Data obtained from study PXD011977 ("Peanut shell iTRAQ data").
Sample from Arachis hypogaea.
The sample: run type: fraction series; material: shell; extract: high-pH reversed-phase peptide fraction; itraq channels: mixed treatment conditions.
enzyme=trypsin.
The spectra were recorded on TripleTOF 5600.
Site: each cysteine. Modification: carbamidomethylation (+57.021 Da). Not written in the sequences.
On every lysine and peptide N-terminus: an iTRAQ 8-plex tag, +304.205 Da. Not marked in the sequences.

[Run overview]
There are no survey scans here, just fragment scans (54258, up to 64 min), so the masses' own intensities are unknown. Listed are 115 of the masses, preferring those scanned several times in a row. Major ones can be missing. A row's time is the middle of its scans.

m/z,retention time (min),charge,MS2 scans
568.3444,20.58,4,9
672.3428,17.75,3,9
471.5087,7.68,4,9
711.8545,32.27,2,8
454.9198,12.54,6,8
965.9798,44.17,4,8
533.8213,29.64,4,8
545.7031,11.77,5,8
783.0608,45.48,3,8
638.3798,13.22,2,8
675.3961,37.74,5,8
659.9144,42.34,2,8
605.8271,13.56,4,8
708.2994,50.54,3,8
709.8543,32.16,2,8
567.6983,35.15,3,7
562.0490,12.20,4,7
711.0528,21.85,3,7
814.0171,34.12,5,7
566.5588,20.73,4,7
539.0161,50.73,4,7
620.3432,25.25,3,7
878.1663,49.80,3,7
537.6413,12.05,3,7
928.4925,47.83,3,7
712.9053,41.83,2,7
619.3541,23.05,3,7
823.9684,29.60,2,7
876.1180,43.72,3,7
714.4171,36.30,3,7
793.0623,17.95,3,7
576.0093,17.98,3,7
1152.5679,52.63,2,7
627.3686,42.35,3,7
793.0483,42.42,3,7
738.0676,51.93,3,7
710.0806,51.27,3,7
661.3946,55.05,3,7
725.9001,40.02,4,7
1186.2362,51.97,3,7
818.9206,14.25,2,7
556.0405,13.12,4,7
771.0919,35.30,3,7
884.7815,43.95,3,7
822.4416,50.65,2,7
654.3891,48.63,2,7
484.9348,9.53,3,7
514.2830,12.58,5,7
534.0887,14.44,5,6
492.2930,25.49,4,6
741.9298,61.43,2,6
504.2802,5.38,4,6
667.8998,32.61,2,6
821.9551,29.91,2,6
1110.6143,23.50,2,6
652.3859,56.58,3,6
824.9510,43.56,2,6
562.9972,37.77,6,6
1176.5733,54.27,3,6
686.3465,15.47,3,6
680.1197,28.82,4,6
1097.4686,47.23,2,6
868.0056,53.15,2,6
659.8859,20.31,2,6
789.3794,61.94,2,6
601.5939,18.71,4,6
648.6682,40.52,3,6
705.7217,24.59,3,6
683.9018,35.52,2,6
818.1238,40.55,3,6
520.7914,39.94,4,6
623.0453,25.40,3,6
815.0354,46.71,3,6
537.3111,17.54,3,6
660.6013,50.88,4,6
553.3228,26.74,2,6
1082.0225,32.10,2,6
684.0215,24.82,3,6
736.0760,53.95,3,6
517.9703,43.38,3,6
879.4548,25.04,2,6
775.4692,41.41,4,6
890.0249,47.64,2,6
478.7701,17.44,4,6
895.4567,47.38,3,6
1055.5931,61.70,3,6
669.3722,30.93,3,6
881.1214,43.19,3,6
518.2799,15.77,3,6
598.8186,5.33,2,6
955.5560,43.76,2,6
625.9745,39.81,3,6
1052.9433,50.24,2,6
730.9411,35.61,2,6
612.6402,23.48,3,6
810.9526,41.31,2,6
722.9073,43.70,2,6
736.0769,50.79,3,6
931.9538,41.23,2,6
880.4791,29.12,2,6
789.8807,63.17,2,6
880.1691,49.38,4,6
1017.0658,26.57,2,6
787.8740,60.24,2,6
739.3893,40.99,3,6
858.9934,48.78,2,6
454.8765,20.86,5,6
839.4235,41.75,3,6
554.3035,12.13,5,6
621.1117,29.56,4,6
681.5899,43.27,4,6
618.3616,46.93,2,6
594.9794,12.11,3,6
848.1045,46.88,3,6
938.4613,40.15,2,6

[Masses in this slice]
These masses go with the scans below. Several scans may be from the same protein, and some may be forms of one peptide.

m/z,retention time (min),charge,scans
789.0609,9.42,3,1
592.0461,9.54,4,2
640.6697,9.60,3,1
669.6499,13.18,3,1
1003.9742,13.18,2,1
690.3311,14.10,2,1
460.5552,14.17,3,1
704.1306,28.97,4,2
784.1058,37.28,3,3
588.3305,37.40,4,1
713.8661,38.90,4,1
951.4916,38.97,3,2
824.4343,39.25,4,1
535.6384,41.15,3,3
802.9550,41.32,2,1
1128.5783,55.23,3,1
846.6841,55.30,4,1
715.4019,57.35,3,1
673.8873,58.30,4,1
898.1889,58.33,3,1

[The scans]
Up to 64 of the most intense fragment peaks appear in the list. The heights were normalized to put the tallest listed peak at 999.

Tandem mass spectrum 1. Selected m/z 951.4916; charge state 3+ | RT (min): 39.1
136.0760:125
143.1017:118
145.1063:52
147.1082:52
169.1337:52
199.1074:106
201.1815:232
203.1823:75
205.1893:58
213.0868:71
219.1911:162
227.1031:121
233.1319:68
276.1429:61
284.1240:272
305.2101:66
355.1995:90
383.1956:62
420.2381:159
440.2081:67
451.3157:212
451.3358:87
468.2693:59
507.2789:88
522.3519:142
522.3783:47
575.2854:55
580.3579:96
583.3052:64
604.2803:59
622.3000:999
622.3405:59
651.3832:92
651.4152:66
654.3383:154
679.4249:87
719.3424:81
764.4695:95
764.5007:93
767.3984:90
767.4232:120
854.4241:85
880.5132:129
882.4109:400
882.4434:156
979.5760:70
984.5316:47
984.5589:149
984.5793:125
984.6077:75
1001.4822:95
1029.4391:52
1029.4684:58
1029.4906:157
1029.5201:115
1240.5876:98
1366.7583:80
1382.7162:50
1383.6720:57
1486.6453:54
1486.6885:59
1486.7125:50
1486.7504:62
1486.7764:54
Assignment: DSDPYFQTLDPEGVGYLEAK (99%)
Fragment matches:
451.3157	y(1)
522.3519	y(2)
764.4695	y(4)
984.5589	y(6)
1366.7583	y(10)
420.2381	b(1)
507.2789	b(2)
622.3000	b(3)
719.3424	b(4)
882.4109	b(5)
1029.4906	b(6)
1486.6885	b(10)
604.2803	b(3)-18
1240.5876	b(8)-18
1001.4822	a(6)
199.1074	internal-PE-28
213.0868	internal-DP
227.1031	internal-PE
284.1240	internal-PEG
136.0760	imm(Y)
305.2101	cleaved tag

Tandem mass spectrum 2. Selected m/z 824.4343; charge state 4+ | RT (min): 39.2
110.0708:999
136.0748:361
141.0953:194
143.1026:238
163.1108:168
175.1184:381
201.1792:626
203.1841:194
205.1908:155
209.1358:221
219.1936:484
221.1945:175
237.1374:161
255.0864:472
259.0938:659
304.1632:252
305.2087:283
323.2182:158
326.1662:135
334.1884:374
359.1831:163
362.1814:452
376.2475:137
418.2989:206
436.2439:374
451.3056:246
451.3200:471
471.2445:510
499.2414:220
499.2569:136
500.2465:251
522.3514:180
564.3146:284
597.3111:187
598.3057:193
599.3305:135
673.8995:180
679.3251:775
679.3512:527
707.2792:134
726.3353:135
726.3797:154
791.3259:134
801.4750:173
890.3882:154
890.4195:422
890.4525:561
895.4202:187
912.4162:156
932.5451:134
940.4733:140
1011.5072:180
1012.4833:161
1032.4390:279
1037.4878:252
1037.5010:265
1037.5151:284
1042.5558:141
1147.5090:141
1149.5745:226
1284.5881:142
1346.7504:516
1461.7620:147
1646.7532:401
Assignment: MQDPNFLEEAQLIDVREPDEVAK (90%)
Fragment matches:
451.3200	y(1)
522.3514	y(2)
1346.7504	y(9)
1461.7620	y(10)
564.3146	b(2)
679.3512	b(3)
890.4195	b(5)
1037.5010	b(6)
305.2087	cleaved tag

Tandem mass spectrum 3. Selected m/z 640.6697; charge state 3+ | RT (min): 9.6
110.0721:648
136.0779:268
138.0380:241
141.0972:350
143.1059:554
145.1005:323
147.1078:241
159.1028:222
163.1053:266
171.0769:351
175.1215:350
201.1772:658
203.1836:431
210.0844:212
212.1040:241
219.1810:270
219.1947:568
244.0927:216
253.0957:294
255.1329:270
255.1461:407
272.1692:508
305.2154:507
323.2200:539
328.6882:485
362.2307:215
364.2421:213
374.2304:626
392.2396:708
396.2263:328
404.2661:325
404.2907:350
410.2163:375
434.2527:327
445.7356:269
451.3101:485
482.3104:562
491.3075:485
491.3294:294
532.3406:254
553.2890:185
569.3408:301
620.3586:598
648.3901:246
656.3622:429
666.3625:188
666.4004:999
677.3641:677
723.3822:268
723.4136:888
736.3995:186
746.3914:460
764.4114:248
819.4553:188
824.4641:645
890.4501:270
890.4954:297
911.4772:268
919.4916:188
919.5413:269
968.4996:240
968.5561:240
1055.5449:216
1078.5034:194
Assignment: SVEGSTSGSTGPSPLPR (99%)
Fragment matches:
175.1215	y(1)
272.1692	y(2)
482.3104	y(4)
569.3408	y(5)
666.4004	y(6)
723.4136	y(7)
824.4641	y(8)
911.4772	y(9)
968.4996	y(10)
1055.5449	y(11)
392.2396	b(1)
491.3075	b(2)
620.3586	b(3)
677.3641	b(4)
764.4114	b(5)
255.1461	y(2)-17
648.3901	y(6)-18
746.3914	b(5)-18

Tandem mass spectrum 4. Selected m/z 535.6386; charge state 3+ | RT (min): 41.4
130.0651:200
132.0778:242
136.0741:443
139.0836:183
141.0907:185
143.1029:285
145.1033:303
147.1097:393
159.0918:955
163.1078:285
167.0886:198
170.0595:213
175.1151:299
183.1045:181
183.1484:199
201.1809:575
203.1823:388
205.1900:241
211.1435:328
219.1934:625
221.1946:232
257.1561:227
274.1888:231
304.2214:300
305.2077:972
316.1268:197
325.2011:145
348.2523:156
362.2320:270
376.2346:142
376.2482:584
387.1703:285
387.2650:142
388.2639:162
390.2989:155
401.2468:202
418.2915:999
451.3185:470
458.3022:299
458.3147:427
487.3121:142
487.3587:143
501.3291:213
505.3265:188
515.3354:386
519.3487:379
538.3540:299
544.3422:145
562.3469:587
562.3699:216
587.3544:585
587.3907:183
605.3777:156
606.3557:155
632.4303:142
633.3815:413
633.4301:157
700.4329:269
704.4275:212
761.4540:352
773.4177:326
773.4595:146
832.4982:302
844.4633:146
Assignment: LSGAAGAWEAIVR (99%)
Fragment matches:
274.1888	y(2)
387.2650	y(3)
458.3147	y(4)
587.3544	y(5)
773.4177	y(6)
844.4633	y(7)
418.2915	b(1)
505.3265	b(2)
562.3469	b(3)
633.3815	b(4)
704.4275	b(5)
761.4540	b(6)
832.4982	b(7)
257.1561	y(2)-17
487.3121	b(2)-18
544.3422	b(3)-18
390.2989	a(1)
159.0918	imm(W)

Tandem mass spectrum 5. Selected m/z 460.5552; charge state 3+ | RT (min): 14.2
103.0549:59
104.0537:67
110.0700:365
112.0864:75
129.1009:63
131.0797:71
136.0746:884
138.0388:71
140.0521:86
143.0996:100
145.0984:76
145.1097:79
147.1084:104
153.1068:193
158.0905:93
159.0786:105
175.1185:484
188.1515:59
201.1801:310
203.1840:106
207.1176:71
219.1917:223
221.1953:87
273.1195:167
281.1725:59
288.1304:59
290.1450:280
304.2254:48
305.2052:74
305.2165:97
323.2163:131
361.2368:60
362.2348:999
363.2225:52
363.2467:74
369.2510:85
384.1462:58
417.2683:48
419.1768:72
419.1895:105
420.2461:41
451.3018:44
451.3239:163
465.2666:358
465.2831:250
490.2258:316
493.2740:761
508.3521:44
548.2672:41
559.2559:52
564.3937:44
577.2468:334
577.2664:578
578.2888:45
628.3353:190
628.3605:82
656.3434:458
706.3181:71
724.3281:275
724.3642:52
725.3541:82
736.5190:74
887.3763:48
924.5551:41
Assignment: GMYFSAEDR (99%)
Fragment matches:
175.1185	y(1)
290.1450	y(2)
419.1895	y(3)
490.2258	y(4)
577.2664	y(5)
724.3281	y(6)
887.3763	y(7)
362.2348	b(1)
493.2740	b(2)
656.3434	b(3)
158.0905	y(1)-17
273.1195	y(2)-17
559.2559	y(5)-18
706.3181	y(6)-18
465.2831	a(2)
628.3353	a(3)
104.0537	imm(M)
112.0864	imm(R-17)
136.0746	imm(Y)

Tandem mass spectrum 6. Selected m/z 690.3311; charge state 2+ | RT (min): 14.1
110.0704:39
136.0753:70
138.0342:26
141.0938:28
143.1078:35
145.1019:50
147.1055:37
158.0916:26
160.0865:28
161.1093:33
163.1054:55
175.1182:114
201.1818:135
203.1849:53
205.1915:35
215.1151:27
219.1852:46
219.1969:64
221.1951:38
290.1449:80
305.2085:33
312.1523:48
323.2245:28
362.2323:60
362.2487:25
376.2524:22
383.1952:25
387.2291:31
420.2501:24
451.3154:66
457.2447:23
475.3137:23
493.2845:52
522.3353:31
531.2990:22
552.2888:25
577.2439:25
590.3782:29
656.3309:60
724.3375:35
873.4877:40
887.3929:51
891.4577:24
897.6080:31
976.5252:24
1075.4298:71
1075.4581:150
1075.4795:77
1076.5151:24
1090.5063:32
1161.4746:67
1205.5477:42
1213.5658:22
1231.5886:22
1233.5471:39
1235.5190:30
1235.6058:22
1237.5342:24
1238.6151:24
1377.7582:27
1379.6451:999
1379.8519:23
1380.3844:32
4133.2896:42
The same neutral mass as scan 5, in a different charge state and at about the same time. The peaks in common include that scan's b(1), b(3), y(1), y(2), y(6) and y(7).
Assignment: GMYFSAEDR (99%)
Fragment matches:
175.1182	y(1)
290.1449	y(2)
724.3375	y(6)
887.3929	y(7)
362.2323	b(1)
656.3309	b(3)
1090.5063	b(7)
1205.5477	b(8)
158.0916	y(1)-17
1379.6451	precursor
136.0753	imm(Y)

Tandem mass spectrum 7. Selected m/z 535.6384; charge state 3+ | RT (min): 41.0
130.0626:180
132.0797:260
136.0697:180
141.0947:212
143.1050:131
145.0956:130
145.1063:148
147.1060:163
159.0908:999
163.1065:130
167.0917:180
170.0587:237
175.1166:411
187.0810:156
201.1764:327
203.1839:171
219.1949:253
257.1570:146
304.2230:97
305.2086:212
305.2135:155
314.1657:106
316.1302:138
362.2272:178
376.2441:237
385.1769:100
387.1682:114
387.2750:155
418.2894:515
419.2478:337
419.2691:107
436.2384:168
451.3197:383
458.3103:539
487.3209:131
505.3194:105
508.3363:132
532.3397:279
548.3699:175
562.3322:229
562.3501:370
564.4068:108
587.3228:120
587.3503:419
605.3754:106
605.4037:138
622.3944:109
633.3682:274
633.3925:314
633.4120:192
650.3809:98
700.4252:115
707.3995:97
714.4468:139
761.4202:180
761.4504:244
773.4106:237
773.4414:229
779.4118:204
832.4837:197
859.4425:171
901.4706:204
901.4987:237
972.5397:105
Same precursor as scan 4 and at about the same time. Shared peaks include that scan's b(2), b(3), b(4), b(6), b(7), y(3), y(4) and y(5).
Assignment: LSGAAGAWEAIVR (99%)
Fragment matches:
175.1166	y(1)
387.2750	y(3)
458.3103	y(4)
587.3503	y(5)
773.4414	y(6)
901.4987	y(8)
972.5397	y(9)
418.2894	b(1)
505.3194	b(2)
562.3501	b(3)
633.3925	b(4)
761.4504	b(6)
832.4837	b(7)
257.1570	y(2)-17
487.3209	b(2)-18
387.1682	internal-AWE
159.0908	imm(W)
305.2135	cleaved tag

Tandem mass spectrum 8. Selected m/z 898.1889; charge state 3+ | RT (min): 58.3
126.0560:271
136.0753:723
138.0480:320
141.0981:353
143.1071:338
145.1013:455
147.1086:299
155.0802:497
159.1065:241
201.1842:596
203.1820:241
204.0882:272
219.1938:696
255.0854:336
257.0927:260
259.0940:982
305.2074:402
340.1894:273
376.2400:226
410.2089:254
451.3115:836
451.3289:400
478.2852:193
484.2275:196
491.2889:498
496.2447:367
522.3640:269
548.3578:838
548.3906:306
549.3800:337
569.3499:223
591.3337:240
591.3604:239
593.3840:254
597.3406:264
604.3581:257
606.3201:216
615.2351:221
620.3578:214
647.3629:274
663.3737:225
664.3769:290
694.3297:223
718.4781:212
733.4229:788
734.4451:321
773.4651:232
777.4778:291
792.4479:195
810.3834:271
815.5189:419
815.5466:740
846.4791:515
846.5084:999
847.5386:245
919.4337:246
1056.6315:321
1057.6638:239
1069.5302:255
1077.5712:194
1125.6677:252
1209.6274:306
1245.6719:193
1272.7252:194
Assignment: WLELPLSESEYLIPGLPK (90%)
Fragment matches:
451.3115	y(1)
718.4781	y(4)
815.5189	y(5)
491.2889	b(1)
733.4229	b(3)
846.5084	b(4)
1056.6315	b(6)
1272.7252	b(8)
1125.6677	b(7)-18
136.0753	imm(Y)

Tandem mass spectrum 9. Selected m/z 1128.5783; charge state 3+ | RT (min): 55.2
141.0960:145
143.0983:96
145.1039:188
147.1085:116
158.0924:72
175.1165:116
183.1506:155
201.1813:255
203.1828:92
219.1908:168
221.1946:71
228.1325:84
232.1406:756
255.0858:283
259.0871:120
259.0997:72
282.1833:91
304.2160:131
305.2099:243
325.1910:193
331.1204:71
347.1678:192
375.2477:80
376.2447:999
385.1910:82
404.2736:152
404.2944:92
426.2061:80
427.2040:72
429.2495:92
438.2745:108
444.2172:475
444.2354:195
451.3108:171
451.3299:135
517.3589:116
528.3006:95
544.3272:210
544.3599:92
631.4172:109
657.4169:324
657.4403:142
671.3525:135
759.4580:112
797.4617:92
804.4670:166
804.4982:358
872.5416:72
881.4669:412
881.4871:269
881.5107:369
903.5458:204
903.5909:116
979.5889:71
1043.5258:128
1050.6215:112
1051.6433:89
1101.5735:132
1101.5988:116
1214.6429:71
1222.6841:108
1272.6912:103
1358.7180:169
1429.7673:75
Assignment: APAIFVFGDSNSDTGGLASGLGYPINLPN(+0.98)GR via the M+1 peak (75%); APAIFVFGDSN(+0.98)SDTGGLASGLGYPINLPN(+0.98)GR (10%)
Either deamidation, or the instrument picked a heavier isotope.
Fragment matches, assuming the first:
175.1165	y(1)
232.1406	y(2)
347.1678	y(3)
444.2172	y(4)
671.3525	y(6)
881.4871	y(8)
1101.5735	y(10)
1214.6429	y(11)
1358.7180	y(13)
1429.7673	y(14)
376.2447	b(1)
657.4169	b(4)
804.4982	b(5)
903.5458	b(6)
1050.6215	b(7)
1222.6841	b(9)
158.0924	y(1)-17
228.1325	internal-IN
282.1833	internal-PAI
429.2495	internal-PAIF
438.2745	internal-PINL

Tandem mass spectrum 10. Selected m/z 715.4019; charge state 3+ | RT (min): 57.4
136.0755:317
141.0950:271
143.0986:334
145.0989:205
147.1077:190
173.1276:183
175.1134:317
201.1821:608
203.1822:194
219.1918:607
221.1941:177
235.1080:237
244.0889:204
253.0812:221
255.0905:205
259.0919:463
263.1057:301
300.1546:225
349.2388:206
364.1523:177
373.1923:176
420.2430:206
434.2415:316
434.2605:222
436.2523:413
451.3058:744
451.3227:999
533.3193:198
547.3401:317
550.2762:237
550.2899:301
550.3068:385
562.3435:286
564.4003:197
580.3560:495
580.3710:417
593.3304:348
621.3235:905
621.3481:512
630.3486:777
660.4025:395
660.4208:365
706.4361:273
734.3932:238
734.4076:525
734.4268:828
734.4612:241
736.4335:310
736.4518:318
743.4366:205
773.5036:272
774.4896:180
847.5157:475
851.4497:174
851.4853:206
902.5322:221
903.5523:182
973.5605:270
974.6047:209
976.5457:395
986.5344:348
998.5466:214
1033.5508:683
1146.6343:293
Assignment: MNALLEGLFDGVEK (99%)
Fragment matches:
451.3227	y(1)
580.3560	y(2)
736.4518	y(4)
851.4853	y(5)
998.5466	y(6)
436.2523	b(1)
550.2899	b(2)
621.3235	b(3)
734.4268	b(4)
847.5157	b(5)
976.5457	b(6)
1033.5508	b(7)
1146.6343	b(8)
562.3435	y(2)-18
593.3304	a(3)
300.1546	internal-LEG

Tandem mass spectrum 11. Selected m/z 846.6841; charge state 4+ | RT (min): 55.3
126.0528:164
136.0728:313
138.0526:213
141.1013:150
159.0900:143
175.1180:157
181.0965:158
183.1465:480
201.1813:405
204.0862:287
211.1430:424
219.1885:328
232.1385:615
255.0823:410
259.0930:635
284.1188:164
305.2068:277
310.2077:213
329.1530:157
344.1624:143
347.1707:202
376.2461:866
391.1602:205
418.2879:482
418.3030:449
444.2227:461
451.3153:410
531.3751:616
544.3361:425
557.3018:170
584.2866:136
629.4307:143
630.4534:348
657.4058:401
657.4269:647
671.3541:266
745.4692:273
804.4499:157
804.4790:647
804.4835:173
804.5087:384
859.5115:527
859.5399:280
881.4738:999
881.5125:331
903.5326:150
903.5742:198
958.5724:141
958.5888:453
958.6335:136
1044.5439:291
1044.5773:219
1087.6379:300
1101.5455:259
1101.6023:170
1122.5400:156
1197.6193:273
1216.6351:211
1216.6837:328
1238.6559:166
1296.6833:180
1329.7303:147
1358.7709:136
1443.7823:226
Assignment: APAIFVFGDSNSDTGGLASGLGYPINLPN(+0.98)GR via the M+1 peak (60%); APAIFVFGDSN(+0.98)SDTGGLASGLGYPINLPN(+0.98)GR (20%)
Either deamidation, or the instrument picked a heavier isotope.
Fragment matches, assuming the first:
175.1180	y(1)
232.1385	y(2)
347.1707	y(3)
444.2227	y(4)
557.3018	y(5)
671.3541	y(6)
881.4738	y(8)
1044.5439	y(9)
376.2461	b(1)
544.3361	b(3)
657.4269	b(4)
804.4835	b(5)
903.5742	b(6)
329.1530	y(3)-18
1197.6193	y(11)-17
629.4307	a(4)
136.0728	imm(Y)

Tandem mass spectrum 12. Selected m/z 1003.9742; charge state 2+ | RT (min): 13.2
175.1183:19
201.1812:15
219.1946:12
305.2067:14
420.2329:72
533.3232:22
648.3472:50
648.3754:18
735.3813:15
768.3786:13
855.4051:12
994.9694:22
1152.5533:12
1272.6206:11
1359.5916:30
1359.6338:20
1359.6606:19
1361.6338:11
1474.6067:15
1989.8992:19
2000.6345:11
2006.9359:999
Assignment: DLDSSGCLSSYNSAAR (90%)
Fragment matches:
175.1183	y(1)
768.3786	y(7)
855.4051	y(8)
1359.5916	y(13)
1474.6067	y(14)
420.2329	b(1)
533.3232	b(2)
648.3472	b(3)
735.3813	b(4)
1152.5533	b(8)
994.9694	precursor-18^2
2006.9359	precursor

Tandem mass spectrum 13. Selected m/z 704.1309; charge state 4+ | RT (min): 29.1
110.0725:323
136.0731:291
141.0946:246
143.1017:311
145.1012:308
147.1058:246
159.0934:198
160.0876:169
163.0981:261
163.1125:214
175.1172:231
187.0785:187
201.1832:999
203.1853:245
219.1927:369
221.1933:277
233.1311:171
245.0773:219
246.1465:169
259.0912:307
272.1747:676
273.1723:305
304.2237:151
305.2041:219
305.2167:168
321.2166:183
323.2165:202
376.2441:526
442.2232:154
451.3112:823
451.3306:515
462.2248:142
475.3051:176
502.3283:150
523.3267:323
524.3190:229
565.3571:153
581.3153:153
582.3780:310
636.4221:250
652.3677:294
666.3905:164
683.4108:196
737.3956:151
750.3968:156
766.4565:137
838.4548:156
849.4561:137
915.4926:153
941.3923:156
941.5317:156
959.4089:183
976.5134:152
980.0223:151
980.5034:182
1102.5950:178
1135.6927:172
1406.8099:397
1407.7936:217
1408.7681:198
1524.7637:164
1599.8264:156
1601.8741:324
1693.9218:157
Assignment: AFLSDSKDELDEATTMK (99%)
Fragment matches:
451.3112	y(1)
683.4108	y(3)
376.2441	b(1)
523.3267	b(2)
838.4548	b(5)
1601.8741	b(9)
915.4926	b(11)^2
980.0223	b(12)^2
666.3905	y(3)-17
766.4565	y(4)-18
849.4561	b(10)-17^2
305.2167	cleaved tag

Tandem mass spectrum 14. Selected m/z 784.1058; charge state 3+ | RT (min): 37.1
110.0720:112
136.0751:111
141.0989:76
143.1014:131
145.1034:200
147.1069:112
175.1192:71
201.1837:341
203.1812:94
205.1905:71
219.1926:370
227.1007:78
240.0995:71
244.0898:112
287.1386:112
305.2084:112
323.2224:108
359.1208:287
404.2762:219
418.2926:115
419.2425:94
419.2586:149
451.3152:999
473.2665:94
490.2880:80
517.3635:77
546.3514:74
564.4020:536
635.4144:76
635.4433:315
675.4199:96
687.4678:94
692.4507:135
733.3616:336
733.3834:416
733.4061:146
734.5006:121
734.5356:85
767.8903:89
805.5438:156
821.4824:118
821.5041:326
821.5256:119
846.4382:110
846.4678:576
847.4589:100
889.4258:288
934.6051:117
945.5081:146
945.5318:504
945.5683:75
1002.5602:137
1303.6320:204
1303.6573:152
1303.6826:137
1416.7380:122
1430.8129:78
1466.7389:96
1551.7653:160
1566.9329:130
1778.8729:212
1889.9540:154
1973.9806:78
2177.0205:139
Assignment: NAGADLVGGEDLIEQIK (99%)
Fragment matches:
451.3152	y(1)
564.4020	y(2)
692.4507	y(3)
821.5041	y(4)
934.6051	y(5)
419.2586	b(1)
490.2880	b(2)
733.3834	b(5)
846.4678	b(6)
945.5318	b(7)
1002.5602	b(8)
1303.6320	b(11)
1416.7380	b(12)
473.2665	b(2)-17
359.1208	internal-GGED

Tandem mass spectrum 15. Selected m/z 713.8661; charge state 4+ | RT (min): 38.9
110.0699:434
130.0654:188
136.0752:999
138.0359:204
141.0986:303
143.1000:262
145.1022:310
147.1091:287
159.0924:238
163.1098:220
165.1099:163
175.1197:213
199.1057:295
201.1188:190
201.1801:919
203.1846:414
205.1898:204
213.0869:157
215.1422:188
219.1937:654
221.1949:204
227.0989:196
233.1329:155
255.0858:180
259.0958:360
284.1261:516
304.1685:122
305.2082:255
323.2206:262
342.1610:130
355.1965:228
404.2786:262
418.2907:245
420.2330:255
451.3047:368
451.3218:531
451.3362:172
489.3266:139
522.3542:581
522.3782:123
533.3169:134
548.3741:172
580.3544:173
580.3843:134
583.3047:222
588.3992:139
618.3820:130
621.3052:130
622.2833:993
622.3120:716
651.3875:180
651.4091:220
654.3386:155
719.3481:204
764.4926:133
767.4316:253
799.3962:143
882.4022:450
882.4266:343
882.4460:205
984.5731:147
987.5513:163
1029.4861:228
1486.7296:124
The same neutral mass as scan 1, at another charge and at about the same time. Shared peaks include that scan's b(1), b(4), b(5), b(6), y(1), y(2) and y(6).
Assignment: DSDPYFQTLDPEGVGYLEAK (99%)
Fragment matches:
451.3218	y(1)
522.3542	y(2)
651.3875	y(3)
764.4926	y(4)
984.5731	y(6)
420.2330	b(1)
719.3481	b(4)
882.4266	b(5)
1029.4861	b(6)
1486.7296	b(10)
533.3169	y(7)-18^2
284.1261	internal-PEG
136.0752	imm(Y)

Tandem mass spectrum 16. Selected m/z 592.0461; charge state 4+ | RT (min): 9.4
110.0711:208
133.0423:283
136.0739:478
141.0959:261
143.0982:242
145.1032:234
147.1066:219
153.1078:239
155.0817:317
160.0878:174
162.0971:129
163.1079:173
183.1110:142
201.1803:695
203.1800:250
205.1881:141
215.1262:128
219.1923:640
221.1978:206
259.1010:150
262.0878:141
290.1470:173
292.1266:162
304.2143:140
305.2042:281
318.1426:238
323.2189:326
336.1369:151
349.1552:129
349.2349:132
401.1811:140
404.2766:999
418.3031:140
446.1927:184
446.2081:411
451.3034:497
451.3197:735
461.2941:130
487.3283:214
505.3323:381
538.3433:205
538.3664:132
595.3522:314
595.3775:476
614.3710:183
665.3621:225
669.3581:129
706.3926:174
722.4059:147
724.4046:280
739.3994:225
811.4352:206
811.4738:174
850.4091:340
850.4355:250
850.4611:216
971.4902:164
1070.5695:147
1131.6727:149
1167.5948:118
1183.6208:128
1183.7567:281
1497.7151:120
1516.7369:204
Assignment: VTCGQPGYQVCSEGSK (99%)
Fragment matches:
451.3197	y(1)
538.3433	y(2)
595.3775	y(3)
724.4046	y(4)
811.4352	y(5)
971.4902	y(6)
404.2766	b(1)
505.3323	b(2)
665.3621	b(3)
850.4355	b(5)
1167.5948	b(8)
706.3926	y(4)-18
1497.7151	y(11)-18
446.2081	internal-QPGY
133.0423	imm(C(cam))
136.0739	imm(Y)

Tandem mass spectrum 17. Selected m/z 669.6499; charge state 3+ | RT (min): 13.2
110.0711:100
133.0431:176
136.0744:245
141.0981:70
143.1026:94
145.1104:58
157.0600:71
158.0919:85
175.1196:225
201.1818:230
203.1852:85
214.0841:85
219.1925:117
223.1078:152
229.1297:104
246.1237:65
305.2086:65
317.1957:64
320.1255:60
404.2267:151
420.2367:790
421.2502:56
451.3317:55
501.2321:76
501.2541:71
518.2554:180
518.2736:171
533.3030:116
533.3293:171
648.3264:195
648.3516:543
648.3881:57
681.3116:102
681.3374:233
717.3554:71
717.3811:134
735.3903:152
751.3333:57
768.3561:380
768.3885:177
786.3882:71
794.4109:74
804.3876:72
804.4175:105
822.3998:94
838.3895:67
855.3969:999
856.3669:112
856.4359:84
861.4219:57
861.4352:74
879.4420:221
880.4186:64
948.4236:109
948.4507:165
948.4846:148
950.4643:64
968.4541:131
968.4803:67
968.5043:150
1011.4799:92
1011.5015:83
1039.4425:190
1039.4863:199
The same neutral mass as scan 12, in a different charge state and at about the same time. Recurring here: scan 12's b(1), b(2), b(3), b(4), y(1) and y(8).
Assignment: DLDSSGCLSSYNSAAR (99%)
Fragment matches:
175.1196	y(1)
317.1957	y(3)
404.2267	y(4)
518.2736	y(5)
681.3374	y(6)
768.3561	y(7)
855.3969	y(8)
968.4803	y(9)
420.2367	b(1)
533.3293	b(2)
648.3516	b(3)
735.3903	b(4)
822.3998	b(5)
879.4420	b(6)
1039.4863	b(7)
158.0919	y(1)-17
229.1297	y(2)-17
501.2321	y(5)-17
751.3333	y(7)-17
950.4643	y(9)-18
717.3811	b(4)-18
804.4175	b(5)-18
861.4219	b(6)-18
1011.4799	a(7)
133.0431	imm(C(cam))
136.0744	imm(Y)

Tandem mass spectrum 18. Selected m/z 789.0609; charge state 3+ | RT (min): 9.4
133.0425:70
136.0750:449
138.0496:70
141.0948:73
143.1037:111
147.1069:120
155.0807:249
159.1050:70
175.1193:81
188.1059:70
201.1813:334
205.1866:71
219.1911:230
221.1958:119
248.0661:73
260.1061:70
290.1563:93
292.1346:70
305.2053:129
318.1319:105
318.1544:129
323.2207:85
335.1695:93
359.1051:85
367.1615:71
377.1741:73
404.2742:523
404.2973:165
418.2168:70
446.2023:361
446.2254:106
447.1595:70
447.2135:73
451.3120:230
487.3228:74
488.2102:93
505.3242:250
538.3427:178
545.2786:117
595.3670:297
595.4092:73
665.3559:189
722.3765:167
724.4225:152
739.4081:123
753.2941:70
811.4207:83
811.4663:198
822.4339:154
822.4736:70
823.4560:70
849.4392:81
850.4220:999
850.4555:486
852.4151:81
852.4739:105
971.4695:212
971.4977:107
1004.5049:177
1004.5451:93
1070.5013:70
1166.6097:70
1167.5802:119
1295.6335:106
The same neutral mass as scan 16, at another charge and at about the same time. Shared peaks include that scan's b(1), b(2), b(3), b(8), y(1), y(2), y(3) and y(6).
Assignment: VTCGQPGYQVCSEGSK (99%)
Fragment matches:
451.3120	y(1)
538.3427	y(2)
595.3670	y(3)
724.4225	y(4)
971.4695	y(6)
404.2742	b(1)
505.3242	b(2)
665.3559	b(3)
722.3765	b(4)
850.4555	b(5)
1004.5049	b(7)
1167.5802	b(8)
1295.6335	b(9)
487.3228	b(2)-18
822.4339	a(5)
446.2023	internal-QPGY
447.1595	internal-TCGQ
133.0425	imm(C(cam))
136.0750	imm(Y)

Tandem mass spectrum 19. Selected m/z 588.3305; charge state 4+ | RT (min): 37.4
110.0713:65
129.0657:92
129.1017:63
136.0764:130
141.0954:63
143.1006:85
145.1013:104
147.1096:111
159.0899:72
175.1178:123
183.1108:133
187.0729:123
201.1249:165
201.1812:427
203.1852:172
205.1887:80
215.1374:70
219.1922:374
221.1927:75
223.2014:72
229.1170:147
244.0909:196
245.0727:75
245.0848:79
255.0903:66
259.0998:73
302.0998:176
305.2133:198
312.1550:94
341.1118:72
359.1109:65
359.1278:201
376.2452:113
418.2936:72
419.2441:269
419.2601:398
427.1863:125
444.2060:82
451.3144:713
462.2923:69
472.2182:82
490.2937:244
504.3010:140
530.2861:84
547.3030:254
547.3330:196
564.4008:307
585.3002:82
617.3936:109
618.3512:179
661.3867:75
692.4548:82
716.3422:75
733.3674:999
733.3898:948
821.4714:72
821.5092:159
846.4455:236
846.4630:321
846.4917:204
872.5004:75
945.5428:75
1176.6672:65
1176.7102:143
Same neutral mass as scan 14, in a different charge state and at about the same time. Shared peaks include scan 14's b(2), b(5), b(6), b(7), y(1), y(2), y(3) and y(4).
Assignment: NAGADLVGGEDLIEQIK (99%)
Fragment matches:
451.3144	y(1)
564.4008	y(2)
692.4548	y(3)
821.5092	y(4)
419.2601	b(1)
490.2937	b(2)
618.3512	b(4)
733.3674	b(5)
846.4630	b(6)
945.5428	b(7)
530.2861	b(3)-17
716.3422	b(5)-17
462.2923	a(2)
244.0909	internal-GAD
302.0998	internal-GED
305.2133	cleaved tag

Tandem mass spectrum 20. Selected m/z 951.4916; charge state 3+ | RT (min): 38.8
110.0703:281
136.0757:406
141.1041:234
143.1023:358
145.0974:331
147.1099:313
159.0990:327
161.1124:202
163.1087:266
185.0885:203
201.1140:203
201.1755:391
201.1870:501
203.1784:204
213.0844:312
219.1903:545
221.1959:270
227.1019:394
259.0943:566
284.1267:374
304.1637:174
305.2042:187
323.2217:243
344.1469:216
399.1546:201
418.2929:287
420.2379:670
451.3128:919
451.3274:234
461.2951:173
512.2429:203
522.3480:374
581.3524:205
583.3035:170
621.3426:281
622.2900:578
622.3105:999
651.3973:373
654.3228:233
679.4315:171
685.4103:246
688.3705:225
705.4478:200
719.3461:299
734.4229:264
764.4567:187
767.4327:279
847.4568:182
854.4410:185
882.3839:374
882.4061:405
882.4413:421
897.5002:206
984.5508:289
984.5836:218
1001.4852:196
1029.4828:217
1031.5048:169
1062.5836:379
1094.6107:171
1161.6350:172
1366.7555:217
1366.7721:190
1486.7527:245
Same precursor as scan 1 and at about the same time. Shared peaks include that scan's b(3), b(4), b(5), b(6), y(1), y(2), y(6) and y(10).
Assignment: DSDPYFQTLDPEGVGYLEAK (99%)
Fragment matches:
451.3128	y(1)
522.3480	y(2)
651.3973	y(3)
984.5508	y(6)
1366.7555	y(10)
420.2379	b(1)
622.2900	b(3)
719.3461	b(4)
882.4061	b(5)
1029.4828	b(6)
1001.4852	a(6)
136.0757	imm(Y)

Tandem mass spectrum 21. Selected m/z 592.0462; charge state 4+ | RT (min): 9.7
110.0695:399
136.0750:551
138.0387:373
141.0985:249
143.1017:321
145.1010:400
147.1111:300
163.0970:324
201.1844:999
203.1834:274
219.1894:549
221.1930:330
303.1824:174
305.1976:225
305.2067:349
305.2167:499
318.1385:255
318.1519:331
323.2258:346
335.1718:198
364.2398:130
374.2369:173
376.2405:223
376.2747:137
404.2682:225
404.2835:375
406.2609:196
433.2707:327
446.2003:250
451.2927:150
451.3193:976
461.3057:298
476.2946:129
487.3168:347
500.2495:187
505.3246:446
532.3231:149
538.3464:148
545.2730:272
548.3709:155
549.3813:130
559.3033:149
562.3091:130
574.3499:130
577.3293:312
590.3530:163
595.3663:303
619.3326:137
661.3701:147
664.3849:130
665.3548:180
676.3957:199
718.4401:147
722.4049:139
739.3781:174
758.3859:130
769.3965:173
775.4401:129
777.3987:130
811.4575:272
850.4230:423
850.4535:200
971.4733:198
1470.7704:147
The same precursor as scan 16 and at about the same time. Shared peaks include that scan's b(1), b(2), b(3), b(5), y(1), y(2), y(3) and y(6).
Assignment: VTCGQPGYQVCSEGSK (99%)
Fragment matches:
451.3193	y(1)
538.3464	y(2)
595.3663	y(3)
811.4575	y(5)
971.4733	y(6)
758.3859	y(11)^2
404.2835	b(1)
505.3246	b(2)
665.3548	b(3)
850.4535	b(5)
487.3168	b(2)-18
446.2003	internal-QPGY
545.2730	internal-PGYQV
136.0750	imm(Y)

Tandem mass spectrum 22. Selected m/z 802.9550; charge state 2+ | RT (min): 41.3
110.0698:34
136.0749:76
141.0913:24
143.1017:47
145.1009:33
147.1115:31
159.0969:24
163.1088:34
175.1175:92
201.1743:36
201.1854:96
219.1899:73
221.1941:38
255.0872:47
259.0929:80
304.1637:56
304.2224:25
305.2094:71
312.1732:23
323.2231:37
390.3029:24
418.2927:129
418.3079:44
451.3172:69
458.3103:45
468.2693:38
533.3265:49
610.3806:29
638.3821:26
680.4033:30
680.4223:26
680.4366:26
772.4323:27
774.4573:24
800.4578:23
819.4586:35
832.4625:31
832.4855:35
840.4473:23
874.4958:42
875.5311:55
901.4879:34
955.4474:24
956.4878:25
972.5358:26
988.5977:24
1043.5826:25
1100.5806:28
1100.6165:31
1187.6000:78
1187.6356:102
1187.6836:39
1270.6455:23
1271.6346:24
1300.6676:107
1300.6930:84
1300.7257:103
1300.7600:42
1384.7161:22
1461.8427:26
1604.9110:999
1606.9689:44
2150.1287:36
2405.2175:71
Same neutral mass as scan 4, at another charge and at about the same time. The peaks in common include scan 4's b(1), b(7) and y(4).
Assignment: LSGAAGAWEAIVR (90%)
Fragment matches:
175.1175	y(1)
458.3103	y(4)
901.4879	y(8)
972.5358	y(9)
1043.5826	y(10)
1100.5806	y(11)
1187.6000	y(12)
418.2927	b(1)
832.4855	b(7)
390.3029	a(1)
1604.9110	precursor

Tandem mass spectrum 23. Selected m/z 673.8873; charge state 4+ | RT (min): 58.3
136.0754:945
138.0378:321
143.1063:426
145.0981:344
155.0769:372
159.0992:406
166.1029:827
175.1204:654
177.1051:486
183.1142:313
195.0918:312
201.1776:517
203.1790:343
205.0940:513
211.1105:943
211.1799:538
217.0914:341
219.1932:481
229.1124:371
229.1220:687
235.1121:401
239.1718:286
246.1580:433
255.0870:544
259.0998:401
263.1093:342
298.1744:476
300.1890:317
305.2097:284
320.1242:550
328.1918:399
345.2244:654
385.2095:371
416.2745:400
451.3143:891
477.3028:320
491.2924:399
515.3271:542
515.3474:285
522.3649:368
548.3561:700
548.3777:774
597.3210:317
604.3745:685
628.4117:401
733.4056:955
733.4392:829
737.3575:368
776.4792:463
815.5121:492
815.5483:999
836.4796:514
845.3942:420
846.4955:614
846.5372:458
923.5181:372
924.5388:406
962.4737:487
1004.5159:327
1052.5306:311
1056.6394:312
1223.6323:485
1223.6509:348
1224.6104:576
Same neutral mass as scan 8, at another charge and at about the same time. Recurring here: that scan's b(1), b(3), b(4), b(6) and y(1).
Assignment: WLELPLSESEYLIPGLPK (90%)
Fragment matches:
451.3143	y(1)
548.3777	y(2)
491.2924	b(1)
604.3745	b(2)
733.4056	b(3)
846.4955	b(4)
1056.6394	b(6)
136.0754	imm(Y)
305.2097	cleaved tag

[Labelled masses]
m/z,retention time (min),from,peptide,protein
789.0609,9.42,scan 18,VTCGQPGYQVCSEGSK,GDSL esterase/lipase (A0A445CN60)
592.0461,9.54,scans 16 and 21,VTCGQPGYQVCSEGSK,GDSL esterase/lipase (A0A445CN60)
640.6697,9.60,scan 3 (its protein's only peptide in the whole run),SVEGSTSGSTGPSPLPR,Protein NAP1 (A0A445DHC9) (rests on one peptide)
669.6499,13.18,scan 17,DLDSSGCLSSYNSAAR,GDSL esterase/lipase (A0A445CN60)
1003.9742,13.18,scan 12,DLDSSGCLSSYNSAAR,GDSL esterase/lipase (A0A445CN60)
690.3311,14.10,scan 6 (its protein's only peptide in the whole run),GMYFSAEDR,Malic enzyme (A0A445EIS2) (rests on one peptide)
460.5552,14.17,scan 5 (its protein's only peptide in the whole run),GMYFSAEDR,Malic enzyme (A0A445EIS2) (rests on one peptide)
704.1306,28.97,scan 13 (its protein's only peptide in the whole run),AFLSDSKDELDEATTMK,Uncharacterized protein (A0A444Y6F5) (rests on one peptide)
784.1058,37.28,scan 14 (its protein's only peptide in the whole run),NAGADLVGGEDLIEQIK,Large ribosomal subunit protein uL1c (A0A445A701) (rests on one peptide)
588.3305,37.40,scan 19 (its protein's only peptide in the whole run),NAGADLVGGEDLIEQIK,Large ribosomal subunit protein uL1c (A0A445A701) (rests on one peptide)
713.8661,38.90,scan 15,DSDPYFQTLDPEGVGYLEAK,CDK5RAP3-like protein (A0A445AIK6)
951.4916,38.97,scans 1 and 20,DSDPYFQTLDPEGVGYLEAK,CDK5RAP3-like protein (A0A445AIK6)
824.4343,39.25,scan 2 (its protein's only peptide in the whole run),MQDPNFLEEAQLIDVREPDEVAK,Rhodanese domain-containing protein (A0A445A9D2) (rests on one peptide)
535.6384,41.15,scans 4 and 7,LSGAAGAWEAIVR,CDK5RAP3-like protein (A0A445AIK6)
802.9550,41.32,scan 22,LSGAAGAWEAIVR,CDK5RAP3-like protein (A0A445AIK6)
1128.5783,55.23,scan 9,APAIFVFGDSNSDTGGLASGLGYPINLPN(+0.98)GR via the M+1 peak (uncertain),GDSL esterase/lipase (A0A445CN60)
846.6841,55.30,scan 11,APAIFVFGDSNSDTGGLASGLGYPINLPN(+0.98)GR via the M+1 peak (uncertain),GDSL esterase/lipase (A0A445CN60)
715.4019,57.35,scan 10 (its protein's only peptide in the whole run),MNALLEGLFDGVEK,W2 domain-containing protein (A0A445ENW4) (rests on one peptide)
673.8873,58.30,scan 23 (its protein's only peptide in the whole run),WLELPLSESEYLIPGLPK,Glycosyltransferase (A0A445CYE0) (rests on one peptide)
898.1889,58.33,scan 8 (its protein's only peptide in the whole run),WLELPLSESEYLIPGLPK,Glycosyltransferase (A0A445CYE0) (rests on one peptide)

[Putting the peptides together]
- Scans 1, 4, 7, 15, 20 and 22: 2 peptides of CDK5RAP3-like protein (Ahy_B02g060441, A0A445AIK6). These scans cover residues 54-73 and 93-105 of its 556 residues.
- Scans 9, 11, 12, 16, 17, 18 and 21: 3 peptides of GDSL esterase/lipase (Ahy_A06g027294, A0A445CN60). These scans cover residues 44-74, 243-258 and 322-337 of its 376 residues.